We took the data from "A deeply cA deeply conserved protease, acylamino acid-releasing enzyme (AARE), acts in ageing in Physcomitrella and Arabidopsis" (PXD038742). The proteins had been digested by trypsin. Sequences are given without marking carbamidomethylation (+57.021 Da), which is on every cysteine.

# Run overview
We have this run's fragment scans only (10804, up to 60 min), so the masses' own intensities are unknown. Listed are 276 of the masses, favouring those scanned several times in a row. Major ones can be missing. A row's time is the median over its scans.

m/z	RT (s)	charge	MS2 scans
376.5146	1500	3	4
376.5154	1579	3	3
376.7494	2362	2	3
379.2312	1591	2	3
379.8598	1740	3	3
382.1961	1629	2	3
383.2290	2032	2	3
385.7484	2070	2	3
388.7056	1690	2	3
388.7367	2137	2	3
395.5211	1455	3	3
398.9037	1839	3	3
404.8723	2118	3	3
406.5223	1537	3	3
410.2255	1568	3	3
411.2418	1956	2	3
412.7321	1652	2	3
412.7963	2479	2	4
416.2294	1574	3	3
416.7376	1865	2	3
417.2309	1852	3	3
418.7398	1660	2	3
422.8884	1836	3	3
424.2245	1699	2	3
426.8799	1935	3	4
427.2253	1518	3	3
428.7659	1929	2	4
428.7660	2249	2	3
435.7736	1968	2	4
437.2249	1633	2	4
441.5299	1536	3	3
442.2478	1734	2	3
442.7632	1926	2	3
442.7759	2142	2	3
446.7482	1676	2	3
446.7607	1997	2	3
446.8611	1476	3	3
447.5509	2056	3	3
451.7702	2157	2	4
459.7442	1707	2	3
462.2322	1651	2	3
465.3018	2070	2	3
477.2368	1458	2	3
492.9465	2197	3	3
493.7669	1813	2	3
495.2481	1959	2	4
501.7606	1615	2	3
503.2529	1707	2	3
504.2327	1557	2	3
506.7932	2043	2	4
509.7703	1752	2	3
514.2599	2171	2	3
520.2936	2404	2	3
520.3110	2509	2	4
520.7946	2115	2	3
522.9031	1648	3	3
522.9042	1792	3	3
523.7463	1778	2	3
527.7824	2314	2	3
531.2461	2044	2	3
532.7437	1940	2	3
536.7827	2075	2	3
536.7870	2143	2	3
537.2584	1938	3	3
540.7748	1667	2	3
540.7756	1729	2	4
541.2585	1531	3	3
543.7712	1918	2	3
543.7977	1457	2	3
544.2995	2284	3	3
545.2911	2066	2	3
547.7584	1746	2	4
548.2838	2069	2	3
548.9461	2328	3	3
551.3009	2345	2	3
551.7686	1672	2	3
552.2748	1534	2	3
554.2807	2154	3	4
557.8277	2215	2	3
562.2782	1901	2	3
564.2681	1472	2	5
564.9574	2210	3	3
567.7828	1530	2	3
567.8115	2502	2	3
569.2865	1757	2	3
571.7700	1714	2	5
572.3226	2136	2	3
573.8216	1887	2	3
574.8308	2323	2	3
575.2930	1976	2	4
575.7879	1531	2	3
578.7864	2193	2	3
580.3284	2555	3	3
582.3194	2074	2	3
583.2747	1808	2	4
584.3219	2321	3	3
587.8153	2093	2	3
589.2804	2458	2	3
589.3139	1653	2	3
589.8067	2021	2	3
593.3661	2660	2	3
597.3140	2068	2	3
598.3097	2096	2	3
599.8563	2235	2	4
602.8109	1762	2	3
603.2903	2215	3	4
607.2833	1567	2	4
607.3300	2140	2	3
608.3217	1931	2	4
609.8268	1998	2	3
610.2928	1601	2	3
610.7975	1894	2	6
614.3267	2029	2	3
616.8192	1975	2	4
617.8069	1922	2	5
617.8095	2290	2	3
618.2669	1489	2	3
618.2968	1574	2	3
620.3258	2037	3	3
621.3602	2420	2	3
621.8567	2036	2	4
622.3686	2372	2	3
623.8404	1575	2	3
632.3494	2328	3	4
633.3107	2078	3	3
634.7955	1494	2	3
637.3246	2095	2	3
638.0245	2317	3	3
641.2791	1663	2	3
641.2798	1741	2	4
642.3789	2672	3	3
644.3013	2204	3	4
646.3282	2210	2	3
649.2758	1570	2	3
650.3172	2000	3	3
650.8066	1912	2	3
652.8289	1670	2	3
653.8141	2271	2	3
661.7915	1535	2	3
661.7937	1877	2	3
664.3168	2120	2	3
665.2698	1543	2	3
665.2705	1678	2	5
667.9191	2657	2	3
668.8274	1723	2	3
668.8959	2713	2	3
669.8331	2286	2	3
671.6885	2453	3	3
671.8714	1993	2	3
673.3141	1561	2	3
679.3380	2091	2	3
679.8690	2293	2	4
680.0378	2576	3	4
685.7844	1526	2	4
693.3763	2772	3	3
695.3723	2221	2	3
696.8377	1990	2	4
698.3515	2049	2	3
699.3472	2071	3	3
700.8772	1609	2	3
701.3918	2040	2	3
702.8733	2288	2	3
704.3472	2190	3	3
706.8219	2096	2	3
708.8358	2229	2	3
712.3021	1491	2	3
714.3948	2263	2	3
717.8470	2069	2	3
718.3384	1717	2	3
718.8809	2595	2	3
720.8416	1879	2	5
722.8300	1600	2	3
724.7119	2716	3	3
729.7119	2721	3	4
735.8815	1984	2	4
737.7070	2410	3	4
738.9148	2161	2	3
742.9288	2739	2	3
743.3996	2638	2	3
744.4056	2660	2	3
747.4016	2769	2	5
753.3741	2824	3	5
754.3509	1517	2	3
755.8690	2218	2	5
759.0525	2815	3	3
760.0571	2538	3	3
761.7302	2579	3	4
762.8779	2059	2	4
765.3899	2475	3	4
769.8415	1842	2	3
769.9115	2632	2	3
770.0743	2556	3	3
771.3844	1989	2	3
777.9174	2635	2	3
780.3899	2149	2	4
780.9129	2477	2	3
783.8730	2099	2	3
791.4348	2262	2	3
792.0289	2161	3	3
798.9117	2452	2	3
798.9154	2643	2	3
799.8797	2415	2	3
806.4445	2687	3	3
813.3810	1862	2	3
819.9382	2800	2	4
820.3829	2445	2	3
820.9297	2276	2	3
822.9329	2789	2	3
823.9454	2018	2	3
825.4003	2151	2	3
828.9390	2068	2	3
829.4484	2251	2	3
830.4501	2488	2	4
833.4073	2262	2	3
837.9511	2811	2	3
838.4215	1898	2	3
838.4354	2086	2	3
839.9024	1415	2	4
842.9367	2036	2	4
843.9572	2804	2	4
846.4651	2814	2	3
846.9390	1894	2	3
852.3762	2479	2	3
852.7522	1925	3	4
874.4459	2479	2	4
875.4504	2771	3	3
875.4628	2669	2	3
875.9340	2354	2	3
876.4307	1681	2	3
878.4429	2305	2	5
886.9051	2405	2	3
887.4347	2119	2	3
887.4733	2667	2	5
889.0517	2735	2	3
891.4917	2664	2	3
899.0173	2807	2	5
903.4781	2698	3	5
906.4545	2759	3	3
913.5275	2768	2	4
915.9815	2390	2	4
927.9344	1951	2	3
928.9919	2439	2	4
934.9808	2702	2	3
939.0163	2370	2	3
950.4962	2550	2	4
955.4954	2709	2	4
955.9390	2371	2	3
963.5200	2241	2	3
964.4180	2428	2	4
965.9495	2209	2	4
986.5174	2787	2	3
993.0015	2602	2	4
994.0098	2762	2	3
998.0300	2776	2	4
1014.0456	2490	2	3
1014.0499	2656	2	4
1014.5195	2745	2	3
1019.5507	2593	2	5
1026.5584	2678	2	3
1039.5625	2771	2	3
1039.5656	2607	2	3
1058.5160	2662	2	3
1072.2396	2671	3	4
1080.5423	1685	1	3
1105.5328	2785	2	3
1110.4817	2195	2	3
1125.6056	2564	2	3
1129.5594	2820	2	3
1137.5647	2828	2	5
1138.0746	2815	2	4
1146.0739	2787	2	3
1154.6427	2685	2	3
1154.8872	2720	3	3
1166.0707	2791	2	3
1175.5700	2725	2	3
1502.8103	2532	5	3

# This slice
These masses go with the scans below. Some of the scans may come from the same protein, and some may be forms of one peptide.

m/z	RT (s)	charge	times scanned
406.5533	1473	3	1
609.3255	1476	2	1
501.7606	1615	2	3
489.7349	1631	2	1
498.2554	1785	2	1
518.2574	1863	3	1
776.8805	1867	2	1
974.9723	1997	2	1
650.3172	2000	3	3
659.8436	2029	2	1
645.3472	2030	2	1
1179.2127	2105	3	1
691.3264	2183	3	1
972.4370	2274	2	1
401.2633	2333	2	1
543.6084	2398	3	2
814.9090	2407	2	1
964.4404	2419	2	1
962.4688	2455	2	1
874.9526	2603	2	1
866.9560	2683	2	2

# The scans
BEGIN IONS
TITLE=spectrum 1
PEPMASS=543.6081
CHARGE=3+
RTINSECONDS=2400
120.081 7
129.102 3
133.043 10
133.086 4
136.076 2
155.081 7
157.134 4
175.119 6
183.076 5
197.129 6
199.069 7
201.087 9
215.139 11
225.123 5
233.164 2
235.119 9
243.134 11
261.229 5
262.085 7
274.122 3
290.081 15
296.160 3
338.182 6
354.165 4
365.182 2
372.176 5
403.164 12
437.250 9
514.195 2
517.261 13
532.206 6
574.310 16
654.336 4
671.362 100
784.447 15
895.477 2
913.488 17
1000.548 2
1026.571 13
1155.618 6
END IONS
Ion assignments: imm. C(cam) 133.043; imm. Y 136.076; y(1) 175.119; b(2)-H2O 183.076; b(2) 201.087; int(EL-CO) 215.139; int(EL-H2O) 225.123; int(PH) 235.119; int(EL) 243.134; int(CE-CO) 262.085; int(LC) 274.122; int(CE) 290.081; b(3)-H2O 296.160; y(2) 338.182; int(ELE-H2O) 354.165; int(ELE) 372.176; int(LCE) 403.164; y(3) 437.250; int(CELE) 532.206; y(4) 574.310; y(5)-NH3 654.336; y(5) 671.362; y(6) 784.447; y(7)-H2O 895.477; y(7) 913.488; y(8) 1026.571; y(9) 1155.618
Putative peptide: EALCELEIPHVYR
Confidence: confident
From: GST N-terminal domain-containing protein (LOC112280458, A0A2K1KUA5, Physcomitrium patens)

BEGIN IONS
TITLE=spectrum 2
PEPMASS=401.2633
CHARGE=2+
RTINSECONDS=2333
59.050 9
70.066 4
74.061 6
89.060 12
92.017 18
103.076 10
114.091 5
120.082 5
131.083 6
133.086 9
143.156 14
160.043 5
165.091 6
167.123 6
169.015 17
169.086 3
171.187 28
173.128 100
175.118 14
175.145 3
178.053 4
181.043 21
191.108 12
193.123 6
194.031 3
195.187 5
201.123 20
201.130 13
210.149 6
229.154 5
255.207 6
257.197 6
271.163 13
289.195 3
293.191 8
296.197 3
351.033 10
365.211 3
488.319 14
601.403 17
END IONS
Ion assignments: a(1) 74.061; a(2) 173.128; y(1) 175.118; b(2) 201.123; b(3)-H2O 296.197; y(4) 488.319; y(5) 601.403
Putative peptide: TVLSILR
Confidence: unlikely

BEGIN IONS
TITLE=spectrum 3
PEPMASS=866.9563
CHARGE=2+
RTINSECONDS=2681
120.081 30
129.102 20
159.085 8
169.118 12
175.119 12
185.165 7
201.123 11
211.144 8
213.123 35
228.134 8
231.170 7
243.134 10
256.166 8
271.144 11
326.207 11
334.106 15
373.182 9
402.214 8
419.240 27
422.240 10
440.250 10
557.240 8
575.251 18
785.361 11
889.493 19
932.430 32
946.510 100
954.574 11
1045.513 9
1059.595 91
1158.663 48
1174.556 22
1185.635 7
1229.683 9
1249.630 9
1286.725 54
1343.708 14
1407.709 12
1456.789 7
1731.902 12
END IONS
Ion assignments: imm. F 120.081; y(1) 175.119; int(SL) 201.123; int(LN) 228.134; b(3) 334.106; y(3)-NH3 402.214; y(3) 419.240; b(6)-H2O 557.240; b(6) 575.251; y(8) 889.493; y(9) 946.510; y(10) 1059.595; y(11) 1158.663; y(13) 1286.725
Putative peptide: SDMIGAVLGGSLNVPFR
Confidence: confident
From: GST N-terminal domain-containing protein (LOC112280458, A0A2K1KUA5, Physcomitrium patens)

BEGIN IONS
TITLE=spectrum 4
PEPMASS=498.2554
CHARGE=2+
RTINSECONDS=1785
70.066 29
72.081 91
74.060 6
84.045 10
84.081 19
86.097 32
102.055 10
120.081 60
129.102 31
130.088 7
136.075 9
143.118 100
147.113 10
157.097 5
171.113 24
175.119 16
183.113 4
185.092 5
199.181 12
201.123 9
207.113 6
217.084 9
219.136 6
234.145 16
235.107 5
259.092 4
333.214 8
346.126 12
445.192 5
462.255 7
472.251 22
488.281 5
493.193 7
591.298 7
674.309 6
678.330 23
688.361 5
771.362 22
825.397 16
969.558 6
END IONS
Ion assignments: imm. V 72.081; imm. E-H2O 84.045; imm. K-NH3 84.081; imm. E 102.055; imm. F 120.081; y(1)-H2O 129.102; y(1)-NH3 130.088; a(2) 143.118; y(1) 147.113; b(2) 171.113; int(FS-CO) 207.113; y(2) 234.145; int(FS) 235.107; int(EE) 259.092; y(3) 333.214; int(SEE) 346.126; int(SEEV) 445.192; y(4) 462.255; int(FSEE) 493.193; y(5) 591.298; y(6) 678.330; y(7) 825.397
Putative peptide: AVFSEEVSK
Confidence: confident
From: Uncharacterized protein (LOC112283755, A9TKP2, Physcomitrium patens)

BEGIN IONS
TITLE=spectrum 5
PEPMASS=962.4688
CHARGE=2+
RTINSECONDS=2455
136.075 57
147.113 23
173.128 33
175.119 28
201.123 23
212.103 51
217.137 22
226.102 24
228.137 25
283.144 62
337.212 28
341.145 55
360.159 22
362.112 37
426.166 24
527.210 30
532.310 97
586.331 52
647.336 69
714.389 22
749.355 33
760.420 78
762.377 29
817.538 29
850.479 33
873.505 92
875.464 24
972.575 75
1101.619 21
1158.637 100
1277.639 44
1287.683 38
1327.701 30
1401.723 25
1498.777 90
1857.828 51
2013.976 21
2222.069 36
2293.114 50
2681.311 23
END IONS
Ion assignments: imm. Y 136.075; y(1) 147.113; int(PN) 212.103; a(2) 283.144; int(PNE) 341.145; b(3) 426.166; int(PNEGE) 527.210; y(5) 532.310; y(6) 647.336; y(7) 760.420; y(8) 873.505; y(9) 972.575; y(10) 1101.619; y(11) 1158.637; y(12) 1287.683; y(13) 1401.723; y(14) 1498.777
Putative peptide: FYDPNEGEVLLDGTNIK
Confidence: confident
From: Uncharacterized protein (LOC112283755, A9TKP2, Physcomitrium patens)
Likely co-fragmented peptide: SLSTSLANTGGNRNEEASEIFASGTIVR, charge 3, m/z 961.15; its peaks: y(1) 175.119; b(2) 201.123; y(8) 850.479; y(21) 2222.069; y(22) 2293.114; y(26) 2681.311

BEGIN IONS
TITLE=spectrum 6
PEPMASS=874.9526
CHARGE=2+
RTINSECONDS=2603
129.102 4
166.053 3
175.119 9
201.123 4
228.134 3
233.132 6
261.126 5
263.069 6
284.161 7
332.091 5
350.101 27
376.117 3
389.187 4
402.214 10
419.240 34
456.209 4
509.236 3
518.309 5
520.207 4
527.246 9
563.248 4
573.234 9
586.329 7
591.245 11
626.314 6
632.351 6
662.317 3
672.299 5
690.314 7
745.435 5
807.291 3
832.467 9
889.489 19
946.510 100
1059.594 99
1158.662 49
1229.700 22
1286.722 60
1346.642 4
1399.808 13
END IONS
Against scan 3, the neutral mass is about 15.99 Da heavier. Shared peaks include that scan's y(1), y(3), y(8), y(9), y(10), y(11) and y(13). Shifted by that mass: scan 3's b(3) to 350.101, b(6) to 591.245.
Ion assignments: y(1) 175.119; int(SL) 201.123; int(LN) 228.134; int(M[Oxidation]I-CO) 233.132; int(M[Oxidation]I) 261.126; int(DM[Oxidation]) 263.069; b(3)-H2O 332.091; b(3) 350.101; int(M[Oxidation]IGA) 389.187; y(3)-NH3 402.214; y(3) 419.240; b(5)-CH4SO 456.209; y(4) 518.309; b(5) 520.207; b(6)-CH4SO 527.246; a(6) 563.248; b(6)-H2O 573.234; b(6) 591.245; b(7)-CH4SO 626.314; y(5) 632.351; a(7) 662.317; b(7)-H2O 672.299; b(7) 690.314; y(6) 745.435; y(7) 832.467; y(8) 889.489; y(9) 946.510; y(10) 1059.594; y(11) 1158.662; y(12) 1229.700; y(13) 1286.722; y(14) 1399.808
Putative peptide: SDM[Oxidation]IGAVLGGSLNVPFR
Confidence: confident
From: GST N-terminal domain-containing protein (LOC112280458, A0A2K1KUA5, Physcomitrium patens)

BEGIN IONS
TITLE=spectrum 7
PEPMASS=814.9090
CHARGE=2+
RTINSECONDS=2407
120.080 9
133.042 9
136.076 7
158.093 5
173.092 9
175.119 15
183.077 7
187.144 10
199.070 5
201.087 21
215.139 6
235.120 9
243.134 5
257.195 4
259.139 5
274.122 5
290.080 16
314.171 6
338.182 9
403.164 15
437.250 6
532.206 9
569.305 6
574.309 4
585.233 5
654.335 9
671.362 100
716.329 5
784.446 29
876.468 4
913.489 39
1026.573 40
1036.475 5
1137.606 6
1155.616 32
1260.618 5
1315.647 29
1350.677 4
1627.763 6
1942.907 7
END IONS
The same neutral mass as scan 1, at another charge and at about the same time. Recurring here: that scan's y(2), y(3), y(4), y(5), y(6), y(7), y(8) and y(9).
Ion assignments: imm. C(cam) 133.042; imm. Y 136.076; y(1)-NH3 158.093; a(2) 173.092; y(1) 175.119; b(2)-H2O 183.077; b(2) 201.087; int(EL-CO) 215.139; int(PH) 235.120; int(EL) 243.134; int(LC) 274.122; int(CE) 290.080; b(3) 314.171; y(2) 338.182; int(LCE) 403.164; y(3) 437.250; int(CELE) 532.206; y(9)-H2O^2+ 569.305; y(4) 574.309; b(5)-H2O 585.233; y(5)-NH3 654.335; y(5) 671.362; b(6) 716.329; y(6) 784.446; y(7) 913.489; y(8) 1026.573; y(9)-H2O 1137.606; y(9) 1155.616; y(10) 1315.647
Putative peptide: EALCELEIPHVYR
Confidence: confident
From: GST N-terminal domain-containing protein (LOC112280458, A0A2K1KUA5, Physcomitrium patens)

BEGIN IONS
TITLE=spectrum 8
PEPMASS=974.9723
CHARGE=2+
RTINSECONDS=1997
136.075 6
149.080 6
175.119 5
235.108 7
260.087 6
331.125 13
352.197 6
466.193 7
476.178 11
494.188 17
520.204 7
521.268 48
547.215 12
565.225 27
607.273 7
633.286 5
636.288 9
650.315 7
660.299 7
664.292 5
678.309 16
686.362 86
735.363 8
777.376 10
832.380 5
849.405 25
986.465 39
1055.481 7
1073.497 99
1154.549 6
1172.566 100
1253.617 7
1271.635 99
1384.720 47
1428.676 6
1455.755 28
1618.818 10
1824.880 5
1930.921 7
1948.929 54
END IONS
Ion assignments: imm. Y 136.075; y(1) 175.119; int(YA) 235.108; int(SGD) 260.087; b(4) 331.125; a(5) 466.193; b(5)-H2O 476.178; b(5) 494.188; y(5) 521.268; b(6)-H2O 547.215; b(6) 565.225; a(7) 650.315; b(7)-H2O 660.299; b(7) 678.309; y(7) 735.363; b(8) 777.376; y(8)-NH3 832.380; y(8) 849.405; y(9) 986.465; y(10)-H2O 1055.481; y(10) 1073.497; y(11)-H2O 1154.549; y(11) 1172.566; y(12)-H2O 1253.617; y(12) 1271.635; y(13) 1384.720; b(14) 1428.676; y(14) 1455.755; y(15) 1618.818; prec 1948.929
Putative peptide: ASGDYAIVVSHNVDSGTTR
Confidence: confident
From: Ribosomal protein L2 C-terminal domain-containing protein (LOC112281687, A0A7I4AR25, Physcomitrium patens)

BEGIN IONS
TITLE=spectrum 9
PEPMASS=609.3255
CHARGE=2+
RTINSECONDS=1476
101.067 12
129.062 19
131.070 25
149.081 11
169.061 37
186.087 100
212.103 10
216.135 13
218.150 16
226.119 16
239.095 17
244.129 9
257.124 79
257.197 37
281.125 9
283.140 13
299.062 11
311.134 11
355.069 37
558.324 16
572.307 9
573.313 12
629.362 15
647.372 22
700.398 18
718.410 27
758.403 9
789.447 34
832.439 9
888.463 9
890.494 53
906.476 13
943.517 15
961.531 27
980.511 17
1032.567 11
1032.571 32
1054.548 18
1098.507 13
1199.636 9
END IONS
Ion assignments: b(2)-NH3 169.061; b(2) 186.087; int(SK) 216.135; y(2) 218.150; int(DK) 244.129; b(3) 257.124; b(4)-NH3 311.134; y(12)-NH3^2+ 572.307; y(6)-H2O 629.362; y(6) 647.372; y(7)-H2O 700.398; y(7) 718.410; y(8) 789.447; y(9) 890.494; y(10)-H2O 943.517; y(10) 961.531; y(11) 1032.567
Putative peptide: GQAATAASKVDKA
Confidence: confident
From: Ribosomal protein L2 C-terminal domain-containing protein (LOC112281687, A0A7I4AR25, Physcomitrium patens)

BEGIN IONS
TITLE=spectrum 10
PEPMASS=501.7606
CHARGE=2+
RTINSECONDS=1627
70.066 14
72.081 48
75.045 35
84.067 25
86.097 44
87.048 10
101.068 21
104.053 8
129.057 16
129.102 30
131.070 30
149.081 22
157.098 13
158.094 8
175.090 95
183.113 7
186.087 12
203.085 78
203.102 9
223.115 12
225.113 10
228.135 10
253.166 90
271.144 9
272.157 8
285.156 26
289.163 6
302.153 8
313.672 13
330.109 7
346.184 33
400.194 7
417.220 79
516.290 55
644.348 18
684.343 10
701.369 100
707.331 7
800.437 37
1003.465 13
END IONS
Ion assignments: imm. V 72.081; imm. M 104.053; int(VG-CO) 129.102; int(VG) 157.098; y(1)-NH3 158.094; a(2) 175.090; int(GQ) 186.087; b(2) 203.085; int(QV) 228.135; int(VGQ) 285.156; y(3) 289.163; b(3) 302.153; y(4) 346.184; y(5)-NH3 400.194; y(5) 417.220; y(6) 516.290; y(7) 644.348; y(8)-NH3 684.343; y(8) 701.369; y(9) 800.437
Putative peptide: AMVGQVAGGGR
Confidence: confident
From: Ribosomal protein L2 C-terminal domain-containing protein (LOC112281687, A0A7I4AR25, Physcomitrium patens)

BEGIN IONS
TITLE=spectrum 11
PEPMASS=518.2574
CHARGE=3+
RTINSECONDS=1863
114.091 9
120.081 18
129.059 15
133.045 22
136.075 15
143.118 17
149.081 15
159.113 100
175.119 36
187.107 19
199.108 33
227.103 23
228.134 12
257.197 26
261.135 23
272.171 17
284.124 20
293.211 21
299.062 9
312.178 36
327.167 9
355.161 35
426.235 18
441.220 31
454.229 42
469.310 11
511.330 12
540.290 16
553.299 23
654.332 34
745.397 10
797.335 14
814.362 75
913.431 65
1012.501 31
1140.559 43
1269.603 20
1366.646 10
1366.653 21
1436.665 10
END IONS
Ion assignments: imm. C(cam) 133.045; a(2) 159.113; y(1) 175.119; b(2) 187.107; int(PE-CO) 199.108; int(PE) 227.103; int(GAV) 228.134; int(PEG) 284.124; y(2) 312.178; int(PEGA) 355.161; y(3) 441.220; int(PEGAV) 454.229; y(4) 540.290; int(PEGAVV) 553.299; y(5) 654.332; y(6)-NH3 797.335; y(6) 814.362; y(7) 913.431; y(8) 1012.501; y(10) 1140.559; y(11) 1269.603; y(12) 1366.653
Putative peptide: SVPEGAVVCNVEHR
Confidence: confident
From: Ribosomal protein L2 C-terminal domain-containing protein (LOC112281687, A0A7I4AR25, Physcomitrium patens)

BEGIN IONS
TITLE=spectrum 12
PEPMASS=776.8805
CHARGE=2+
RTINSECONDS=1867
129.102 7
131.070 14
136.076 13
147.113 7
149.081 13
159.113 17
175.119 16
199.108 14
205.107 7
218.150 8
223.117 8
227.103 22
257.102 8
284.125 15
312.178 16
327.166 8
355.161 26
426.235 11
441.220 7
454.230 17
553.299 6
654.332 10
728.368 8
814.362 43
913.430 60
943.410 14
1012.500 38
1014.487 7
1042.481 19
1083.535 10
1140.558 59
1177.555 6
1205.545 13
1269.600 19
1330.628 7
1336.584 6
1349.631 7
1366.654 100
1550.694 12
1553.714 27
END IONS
Same neutral mass as scan 11, in a different charge state and at about the same time. Shared peaks include that scan's y(3), y(5), y(6), y(7), y(8), y(10), y(11) and y(12).
Ion assignments: a(2) 159.113; y(1) 175.119; int(PE-CO) 199.108; int(PE) 227.103; int(PEG) 284.125; y(2) 312.178; int(PEGA) 355.161; y(3) 441.220; int(PEGAV) 454.230; int(PEGAVV) 553.299; y(5) 654.332; y(6) 814.362; y(7) 913.430; y(8) 1012.500; y(9) 1083.535; y(10) 1140.558; y(11) 1269.600; y(12)-NH3 1349.631; y(12) 1366.654
Putative peptide: SVPEGAVVCNVEHR
Confidence: confident
From: Ribosomal protein L2 C-terminal domain-containing protein (LOC112281687, A0A7I4AR25, Physcomitrium patens)

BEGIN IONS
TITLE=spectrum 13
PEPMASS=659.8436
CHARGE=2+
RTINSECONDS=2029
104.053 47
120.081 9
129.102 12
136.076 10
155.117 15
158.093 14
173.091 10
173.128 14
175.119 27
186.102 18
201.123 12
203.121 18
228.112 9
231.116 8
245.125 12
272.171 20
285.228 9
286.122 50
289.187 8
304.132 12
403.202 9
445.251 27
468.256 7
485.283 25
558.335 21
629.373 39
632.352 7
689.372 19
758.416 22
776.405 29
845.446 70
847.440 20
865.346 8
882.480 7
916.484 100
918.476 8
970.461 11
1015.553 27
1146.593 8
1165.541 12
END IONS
Ion assignments: imm. M 104.053; y(1)-NH3 158.093; b(2) 173.091; y(1) 175.119; int(MV-CO) 203.121; int(MV) 231.116; b(3)-H2O 286.122; b(3) 304.132; b(4) 403.202; y(4) 445.251; y(5) 558.335; y(6) 629.373; y(7) 758.416; y(8) 845.446; y(9) 916.484; y(10) 1015.553; y(11) 1146.593
Putative peptide: ATMVASEAIGNVR
Confidence: confident
From: Uncharacterized protein (LOC112283755, A9TKP2, Physcomitrium patens)

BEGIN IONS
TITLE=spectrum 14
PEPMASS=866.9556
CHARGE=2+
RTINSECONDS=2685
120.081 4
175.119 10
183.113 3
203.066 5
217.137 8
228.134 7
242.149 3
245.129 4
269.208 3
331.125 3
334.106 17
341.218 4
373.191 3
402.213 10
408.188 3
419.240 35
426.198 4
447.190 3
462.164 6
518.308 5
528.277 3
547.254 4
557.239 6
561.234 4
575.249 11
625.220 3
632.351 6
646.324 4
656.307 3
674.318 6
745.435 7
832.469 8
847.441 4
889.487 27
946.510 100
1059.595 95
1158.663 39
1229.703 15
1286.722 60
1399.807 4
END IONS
Same precursor as scan 3 and at about the same time. Recurring here: scan 3's b(6), y(1), y(3), y(8), y(9), y(10), y(11) and y(13).
Ion assignments: imm. F 120.081; y(1) 175.119; b(2) 203.066; int(LN) 228.134; int(IGA) 242.149; int(PF) 245.129; b(3) 334.106; int(IGAV) 341.218; int(MIGA) 373.191; y(3)-NH3 402.213; y(3) 419.240; b(4) 447.190; y(4) 518.308; a(6) 547.254; b(6)-H2O 557.239; b(6) 575.249; y(5) 632.351; a(7) 646.324; b(7)-H2O 656.307; b(7) 674.318; y(6) 745.435; y(7) 832.469; y(8) 889.487; y(9) 946.510; y(10) 1059.595; y(11) 1158.663; y(12) 1229.703; y(13) 1286.722; y(14) 1399.807
Putative peptide: SDMIGAVLGGSLNVPFR
Confidence: confident
From: GST N-terminal domain-containing protein (LOC112280458, A0A2K1KUA5, Physcomitrium patens)

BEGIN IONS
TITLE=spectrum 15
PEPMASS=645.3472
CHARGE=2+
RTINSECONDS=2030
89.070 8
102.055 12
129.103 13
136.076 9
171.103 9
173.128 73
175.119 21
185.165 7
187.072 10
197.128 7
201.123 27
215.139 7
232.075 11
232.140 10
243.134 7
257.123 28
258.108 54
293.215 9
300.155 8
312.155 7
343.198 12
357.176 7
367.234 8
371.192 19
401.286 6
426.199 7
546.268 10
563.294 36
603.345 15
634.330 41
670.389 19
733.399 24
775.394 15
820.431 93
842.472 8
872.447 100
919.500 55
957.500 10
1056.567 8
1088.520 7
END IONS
Ion assignments: imm. E 102.055; imm. Y 136.076; y(1) 175.119; int(GE) 187.072; int(EI-CO) 215.139; int(EI) 243.134; b(3) 258.108; int(GEI) 300.155; a(4) 343.198; b(4) 371.192; y(5)-NH3 546.268; y(5) 563.294; y(6) 634.330; y(7) 733.399; y(8) 820.431; y(9) 919.500
Putative peptide: AGEIVSVAPGYAR
Confidence: confident
From: Large ribosomal subunit protein bL9c (LOC112286943, A0A2K1K349, Physcomitrium patens)
Likely co-fragmented peptide: ACVDATPIIDGR, charge 2, m/z 644.32; its peaks: b(2) 232.075; y(2) 232.140; y(6) 670.389; y(8) 842.472; y(9) 957.500; y(10) 1056.567

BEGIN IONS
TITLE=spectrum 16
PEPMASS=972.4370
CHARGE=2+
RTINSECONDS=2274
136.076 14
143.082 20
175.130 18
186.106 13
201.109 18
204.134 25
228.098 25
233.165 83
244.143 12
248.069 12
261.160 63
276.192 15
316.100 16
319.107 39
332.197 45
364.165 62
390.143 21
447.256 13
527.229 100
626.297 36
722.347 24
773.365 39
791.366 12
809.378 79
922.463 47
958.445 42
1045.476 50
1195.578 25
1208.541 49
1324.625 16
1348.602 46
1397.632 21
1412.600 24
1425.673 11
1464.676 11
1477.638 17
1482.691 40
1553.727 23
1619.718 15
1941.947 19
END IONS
Ion assignments: imm. Y 136.076; int(AA) 143.082; y(2) 204.134; a(2) 233.165; b(2) 261.160; b(3) 332.197; y(3) 364.165; y(4) 527.229; y(5) 626.297; y(6) 773.365; y(8) 958.445; y(9) 1045.476; y(10) 1208.541; y(12)-CH4SO 1348.602; y(12) 1412.600; y(13)-CH4SO 1477.638; y(15)-CH4SO 1619.718
Putative peptide: FIAAEGM[Oxidation]YSGQFVYCGK
Confidence: confident
From: Ribosomal protein L2 C-terminal domain-containing protein (LOC112281687, A0A7I4AR25, Physcomitrium patens)

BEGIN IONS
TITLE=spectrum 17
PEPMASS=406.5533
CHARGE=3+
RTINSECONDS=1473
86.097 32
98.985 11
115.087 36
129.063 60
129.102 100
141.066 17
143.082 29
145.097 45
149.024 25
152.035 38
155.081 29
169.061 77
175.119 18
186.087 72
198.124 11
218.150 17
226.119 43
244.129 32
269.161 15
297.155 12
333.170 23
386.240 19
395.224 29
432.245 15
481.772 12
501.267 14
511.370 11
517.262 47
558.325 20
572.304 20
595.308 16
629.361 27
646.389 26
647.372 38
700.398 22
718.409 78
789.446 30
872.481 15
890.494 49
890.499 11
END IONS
Same neutral mass as scan 9, in a different charge state and at about the same time. Shared peaks include that scan's b(2), y(2), y(6), y(7), y(8) and y(9).
Ion assignments: b(2)-NH3 169.061; b(2) 186.087; y(2) 218.150; int(AAT-H2O) 226.119; int(AAT) 244.129; int(ASKV) 386.240; y(8)^2+ 395.224; y(4) 432.245; y(12)-NH3^2+ 572.304; y(6)-H2O 629.361; y(6) 647.372; y(7)-H2O 700.398; y(7) 718.409; y(8) 789.446; y(9)-H2O 872.481; y(9) 890.494
Putative peptide: GQAATAASKVDKA
Confidence: confident
From: Ribosomal protein L2 C-terminal domain-containing protein (LOC112281687, A0A7I4AR25, Physcomitrium patens)

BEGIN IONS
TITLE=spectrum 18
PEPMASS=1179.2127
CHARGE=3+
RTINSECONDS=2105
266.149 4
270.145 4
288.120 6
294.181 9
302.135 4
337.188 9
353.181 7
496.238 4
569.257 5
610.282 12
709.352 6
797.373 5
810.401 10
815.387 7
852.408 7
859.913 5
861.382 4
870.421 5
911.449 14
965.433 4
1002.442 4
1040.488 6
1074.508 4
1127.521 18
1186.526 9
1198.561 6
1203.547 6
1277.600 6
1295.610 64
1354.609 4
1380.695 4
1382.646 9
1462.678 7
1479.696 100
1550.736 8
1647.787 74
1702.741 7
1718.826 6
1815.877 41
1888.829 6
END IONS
Ion assignments: int(PAP) 266.149; int(TPA) 270.145; int(AES) 288.120; y(2) 294.181; int(TAE) 302.135; int(PAPA) 337.188; int(PAPS) 353.181; y(4) 496.238; int(PSPASE) 569.257; y(5) 610.282; y(6) 709.352; b(7)-H2O 797.373; y(7) 810.401; b(7) 815.387; y(17)^2+ 859.913; y(8) 911.449; y(9) 1040.488; b(10) 1074.508; y(10) 1127.521; b(11)-NH3 1186.526; y(11) 1198.561; b(11) 1203.547; y(12)-H2O 1277.600; y(12) 1295.610; b(27)-H2O^2+ 1354.609; y(13) 1382.646; y(14)-NH3 1462.678; y(14) 1479.696; y(15) 1550.736; y(16) 1647.787; b(16)-H2O 1702.741; y(17) 1718.826; y(18) 1815.877; b(18) 1888.829
Putative peptide: EQKDSNLSTAESEAETPAPAPSPASETTVNSDFK
Confidence: confident
From: GST N-terminal domain-containing protein (LOC112280458, A0A2K1KUA5, Physcomitrium patens)

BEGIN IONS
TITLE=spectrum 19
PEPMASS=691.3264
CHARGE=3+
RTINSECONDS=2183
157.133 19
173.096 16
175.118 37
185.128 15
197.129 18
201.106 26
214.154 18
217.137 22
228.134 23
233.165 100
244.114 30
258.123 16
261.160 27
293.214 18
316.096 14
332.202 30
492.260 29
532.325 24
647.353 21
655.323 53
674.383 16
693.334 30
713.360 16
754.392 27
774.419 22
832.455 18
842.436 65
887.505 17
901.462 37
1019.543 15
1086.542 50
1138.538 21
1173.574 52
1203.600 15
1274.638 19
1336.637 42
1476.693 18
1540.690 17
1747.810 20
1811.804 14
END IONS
Compared with scan 16, this peptide measures about 128.10 Da heavier. The peaks in common include scan 16's b(2). Moved by the same mass: that scan's y(3) to 492.260 (y(4) here), y(4) to 655.323 (y(5) here), y(5) to 754.392 (y(6) here), y(6) to 901.462 (y(7) here), y(8) to 1086.542 (y(9) here).
Ion assignments: int(IA-CO) 157.133; int(IA) 185.128; a(2) 233.165; b(2) 261.160; y(4) 492.260; y(5) 655.323; y(6) 754.392; y(7) 901.462; y(9) 1086.542; y(10) 1173.574; y(11) 1336.637; y(13)-CH4SO 1476.693; y(13) 1540.690; y(16)-CH4SO 1747.810; y(16) 1811.804
Putative peptide: FIAAEGM[Oxidation]YSGQFVYCGKK
Confidence: confident
From: Ribosomal protein L2 C-terminal domain-containing protein (LOC112281687, A0A7I4AR25, Physcomitrium patens)

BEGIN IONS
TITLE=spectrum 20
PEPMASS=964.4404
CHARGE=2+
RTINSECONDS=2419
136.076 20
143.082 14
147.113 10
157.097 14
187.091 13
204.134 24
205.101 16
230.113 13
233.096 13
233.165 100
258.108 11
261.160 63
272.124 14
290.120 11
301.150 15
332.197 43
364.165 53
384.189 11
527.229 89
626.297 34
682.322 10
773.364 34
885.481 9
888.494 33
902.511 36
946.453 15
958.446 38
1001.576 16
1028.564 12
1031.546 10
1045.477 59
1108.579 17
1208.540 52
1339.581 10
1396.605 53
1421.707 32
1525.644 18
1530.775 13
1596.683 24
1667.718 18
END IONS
Against scan 16, this peptide measures about 15.99 Da lighter. The peaks in common include that scan's y(2), y(3), y(4), y(5), y(6), y(8), y(9) and y(10). Moved by the same mass: that scan's y(12) to 1396.605.
Ion assignments: imm. Y 136.076; int(AA) 143.082; y(1) 147.113; y(2) 204.134; a(2) 233.165; int(AEG) 258.108; b(2) 261.160; int(AAE) 272.124; b(3) 332.197; y(3) 364.165; y(4) 527.229; y(5) 626.297; y(6) 773.364; y(8) 958.446; y(9) 1045.477; y(10) 1208.540; y(11) 1339.581; y(12) 1396.605; y(13) 1525.644; y(14) 1596.683; y(15) 1667.718
Putative peptide: FIAAEGMYSGQFVYCGK
Confidence: confident
From: Ribosomal protein L2 C-terminal domain-containing protein (LOC112281687, A0A7I4AR25, Physcomitrium patens)

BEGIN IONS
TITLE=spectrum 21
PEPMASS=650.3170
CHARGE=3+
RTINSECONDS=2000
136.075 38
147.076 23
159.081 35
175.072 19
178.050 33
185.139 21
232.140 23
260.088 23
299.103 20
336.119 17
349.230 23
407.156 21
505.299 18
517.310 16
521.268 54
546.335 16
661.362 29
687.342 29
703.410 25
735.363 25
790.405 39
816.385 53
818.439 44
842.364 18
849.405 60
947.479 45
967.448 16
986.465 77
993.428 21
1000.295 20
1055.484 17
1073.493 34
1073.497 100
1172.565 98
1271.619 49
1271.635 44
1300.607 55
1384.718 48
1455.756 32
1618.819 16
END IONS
Same neutral mass as scan 8, in a different charge state and at about the same time. The peaks in common include scan 8's y(8), y(9), y(10), y(11), y(12), y(13), y(14) and y(15).
Ion assignments: imm. Y 136.075; int(SGD) 260.088; int(GDY) 336.119; int(GDYA) 407.156; y(5) 521.268; y(7) 735.363; y(8) 849.405; y(9) 986.465; y(10)-H2O 1055.484; y(10) 1073.497; y(11) 1172.565; y(12) 1271.635; y(13) 1384.718; y(14) 1455.756; y(15) 1618.819
Putative peptide: ASGDYAIVVSHNVDSGTTR
Confidence: confident
From: Ribosomal protein L2 C-terminal domain-containing protein (LOC112281687, A0A7I4AR25, Physcomitrium patens)

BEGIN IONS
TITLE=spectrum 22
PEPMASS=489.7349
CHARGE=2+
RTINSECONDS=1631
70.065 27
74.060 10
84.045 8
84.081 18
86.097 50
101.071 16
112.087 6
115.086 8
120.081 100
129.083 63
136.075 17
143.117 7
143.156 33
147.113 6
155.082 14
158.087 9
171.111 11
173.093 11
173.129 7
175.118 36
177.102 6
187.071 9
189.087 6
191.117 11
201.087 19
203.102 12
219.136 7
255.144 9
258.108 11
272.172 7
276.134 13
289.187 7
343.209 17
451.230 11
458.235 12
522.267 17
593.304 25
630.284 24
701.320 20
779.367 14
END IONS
Ion assignments: imm. E-H2O 84.045; a(2) 101.071; imm. R-NH3 112.087; imm. F 120.081; y(1) 175.118; int(AGE) 258.108; y(3) 451.230; y(4) 522.267; y(5) 593.304; y(7) 779.367
Putative peptide: AGAGEAAFER
Confidence: confident
From: Coatomer subunit epsilon (LOC112278347, A9S7L5, Physcomitrium patens)

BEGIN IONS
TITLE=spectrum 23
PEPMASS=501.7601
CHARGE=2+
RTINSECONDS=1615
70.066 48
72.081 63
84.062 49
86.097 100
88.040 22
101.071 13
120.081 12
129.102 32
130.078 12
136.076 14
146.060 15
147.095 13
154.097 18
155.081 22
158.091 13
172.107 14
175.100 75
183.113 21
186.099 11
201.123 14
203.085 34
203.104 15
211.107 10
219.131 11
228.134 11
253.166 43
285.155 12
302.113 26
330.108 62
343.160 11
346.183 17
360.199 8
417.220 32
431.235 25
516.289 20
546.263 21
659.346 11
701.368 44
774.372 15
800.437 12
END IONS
Same precursor as scan 10 and at about the same time. Shared peaks include scan 10's b(2), y(4), y(5), y(6), y(8) and y(9).
Ion assignments: imm. V 72.081; imm. Q 101.071; y(1)-NH3 158.091; b(2) 203.085; int(VAG) 228.134; int(VGQ) 285.155; y(4) 346.183; y(5) 417.220; y(6) 516.289; y(8) 701.368; y(9) 800.437
Putative peptide: AMVGQVAGGGR
Confidence: confident
From: Ribosomal protein L2 C-terminal domain-containing protein (LOC112281687, A0A7I4AR25, Physcomitrium patens)

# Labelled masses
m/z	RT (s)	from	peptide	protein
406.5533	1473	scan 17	GQAATAASKVDKA	Ribosomal protein L2 C-terminal domain-containing protein (A0A7I4AR25)
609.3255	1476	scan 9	GQAATAASKVDKA	Ribosomal protein L2 C-terminal domain-containing protein (A0A7I4AR25)
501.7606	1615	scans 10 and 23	AMVGQVAGGGR	Ribosomal protein L2 C-terminal domain-containing protein (A0A7I4AR25)
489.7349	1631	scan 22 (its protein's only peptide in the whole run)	AGAGEAAFER	Coatomer subunit epsilon (A9S7L5) (rests on one peptide)
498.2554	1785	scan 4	AVFSEEVSK	Uncharacterized protein (A9TKP2)
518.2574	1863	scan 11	SVPEGAVVCNVEHR	Ribosomal protein L2 C-terminal domain-containing protein (A0A7I4AR25)
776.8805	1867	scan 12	SVPEGAVVCNVEHR	Ribosomal protein L2 C-terminal domain-containing protein (A0A7I4AR25)
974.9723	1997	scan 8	ASGDYAIVVSHNVDSGTTR	Ribosomal protein L2 C-terminal domain-containing protein (A0A7I4AR25)
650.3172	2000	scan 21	ASGDYAIVVSHNVDSGTTR	Ribosomal protein L2 C-terminal domain-containing protein (A0A7I4AR25)
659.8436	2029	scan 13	ATMVASEAIGNVR	Uncharacterized protein (A9TKP2)
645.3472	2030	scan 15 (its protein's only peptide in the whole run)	AGEIVSVAPGYAR	Large ribosomal subunit protein bL9c (A0A2K1K349) (rests on one peptide)
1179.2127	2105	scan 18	EQKDSNLSTAESEAETPAPAPSPASETTVNSDFK	GST N-terminal domain-containing protein (A0A2K1KUA5)
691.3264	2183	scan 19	FIAAEGM[Oxidation]YSGQFVYCGKK	Ribosomal protein L2 C-terminal domain-containing protein (A0A7I4AR25)
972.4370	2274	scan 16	FIAAEGM[Oxidation]YSGQFVYCGK	Ribosomal protein L2 C-terminal domain-containing protein (A0A7I4AR25)
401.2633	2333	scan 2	TVLSILR (only a guess)	-
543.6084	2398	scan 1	EALCELEIPHVYR	GST N-terminal domain-containing protein (A0A2K1KUA5)
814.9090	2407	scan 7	EALCELEIPHVYR	GST N-terminal domain-containing protein (A0A2K1KUA5)
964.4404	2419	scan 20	FIAAEGMYSGQFVYCGK	Ribosomal protein L2 C-terminal domain-containing protein (A0A7I4AR25)
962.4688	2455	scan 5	FYDPNEGEVLLDGTNIK	Uncharacterized protein (A9TKP2)
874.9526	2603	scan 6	SDM[Oxidation]IGAVLGGSLNVPFR	GST N-terminal domain-containing protein (A0A2K1KUA5)
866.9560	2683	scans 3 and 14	SDMIGAVLGGSLNVPFR	GST N-terminal domain-containing protein (A0A2K1KUA5)

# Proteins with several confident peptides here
- Scans 1, 3, 6, 7, 14 and 18: 3 peptides of GST N-terminal domain-containing protein (LOC112280458, A0A2K1KUA5, Physcomitrium patens). These scans cover residues 43-76, 84-100 and 283-295 of its 347 residues.
- Scans 4, 5 and 13: 3 peptides of Uncharacterized protein (LOC112283755, A9TKP2, Physcomitrium patens). These scans cover residues 31-39, 457-473 and 901-913 of its 1284 residues.
- Scans 8, 9, 10, 11, 12, 16, 17, 19, 20, 21 and 23: 6 peptides of Ribosomal protein L2 C-terminal domain-containing protein (LOC112281687, A0A7I4AR25, Physcomitrium patens). These scans cover residues 76-93, 106-119, 129-147, 172-182 and 256-268 of its 268 residues.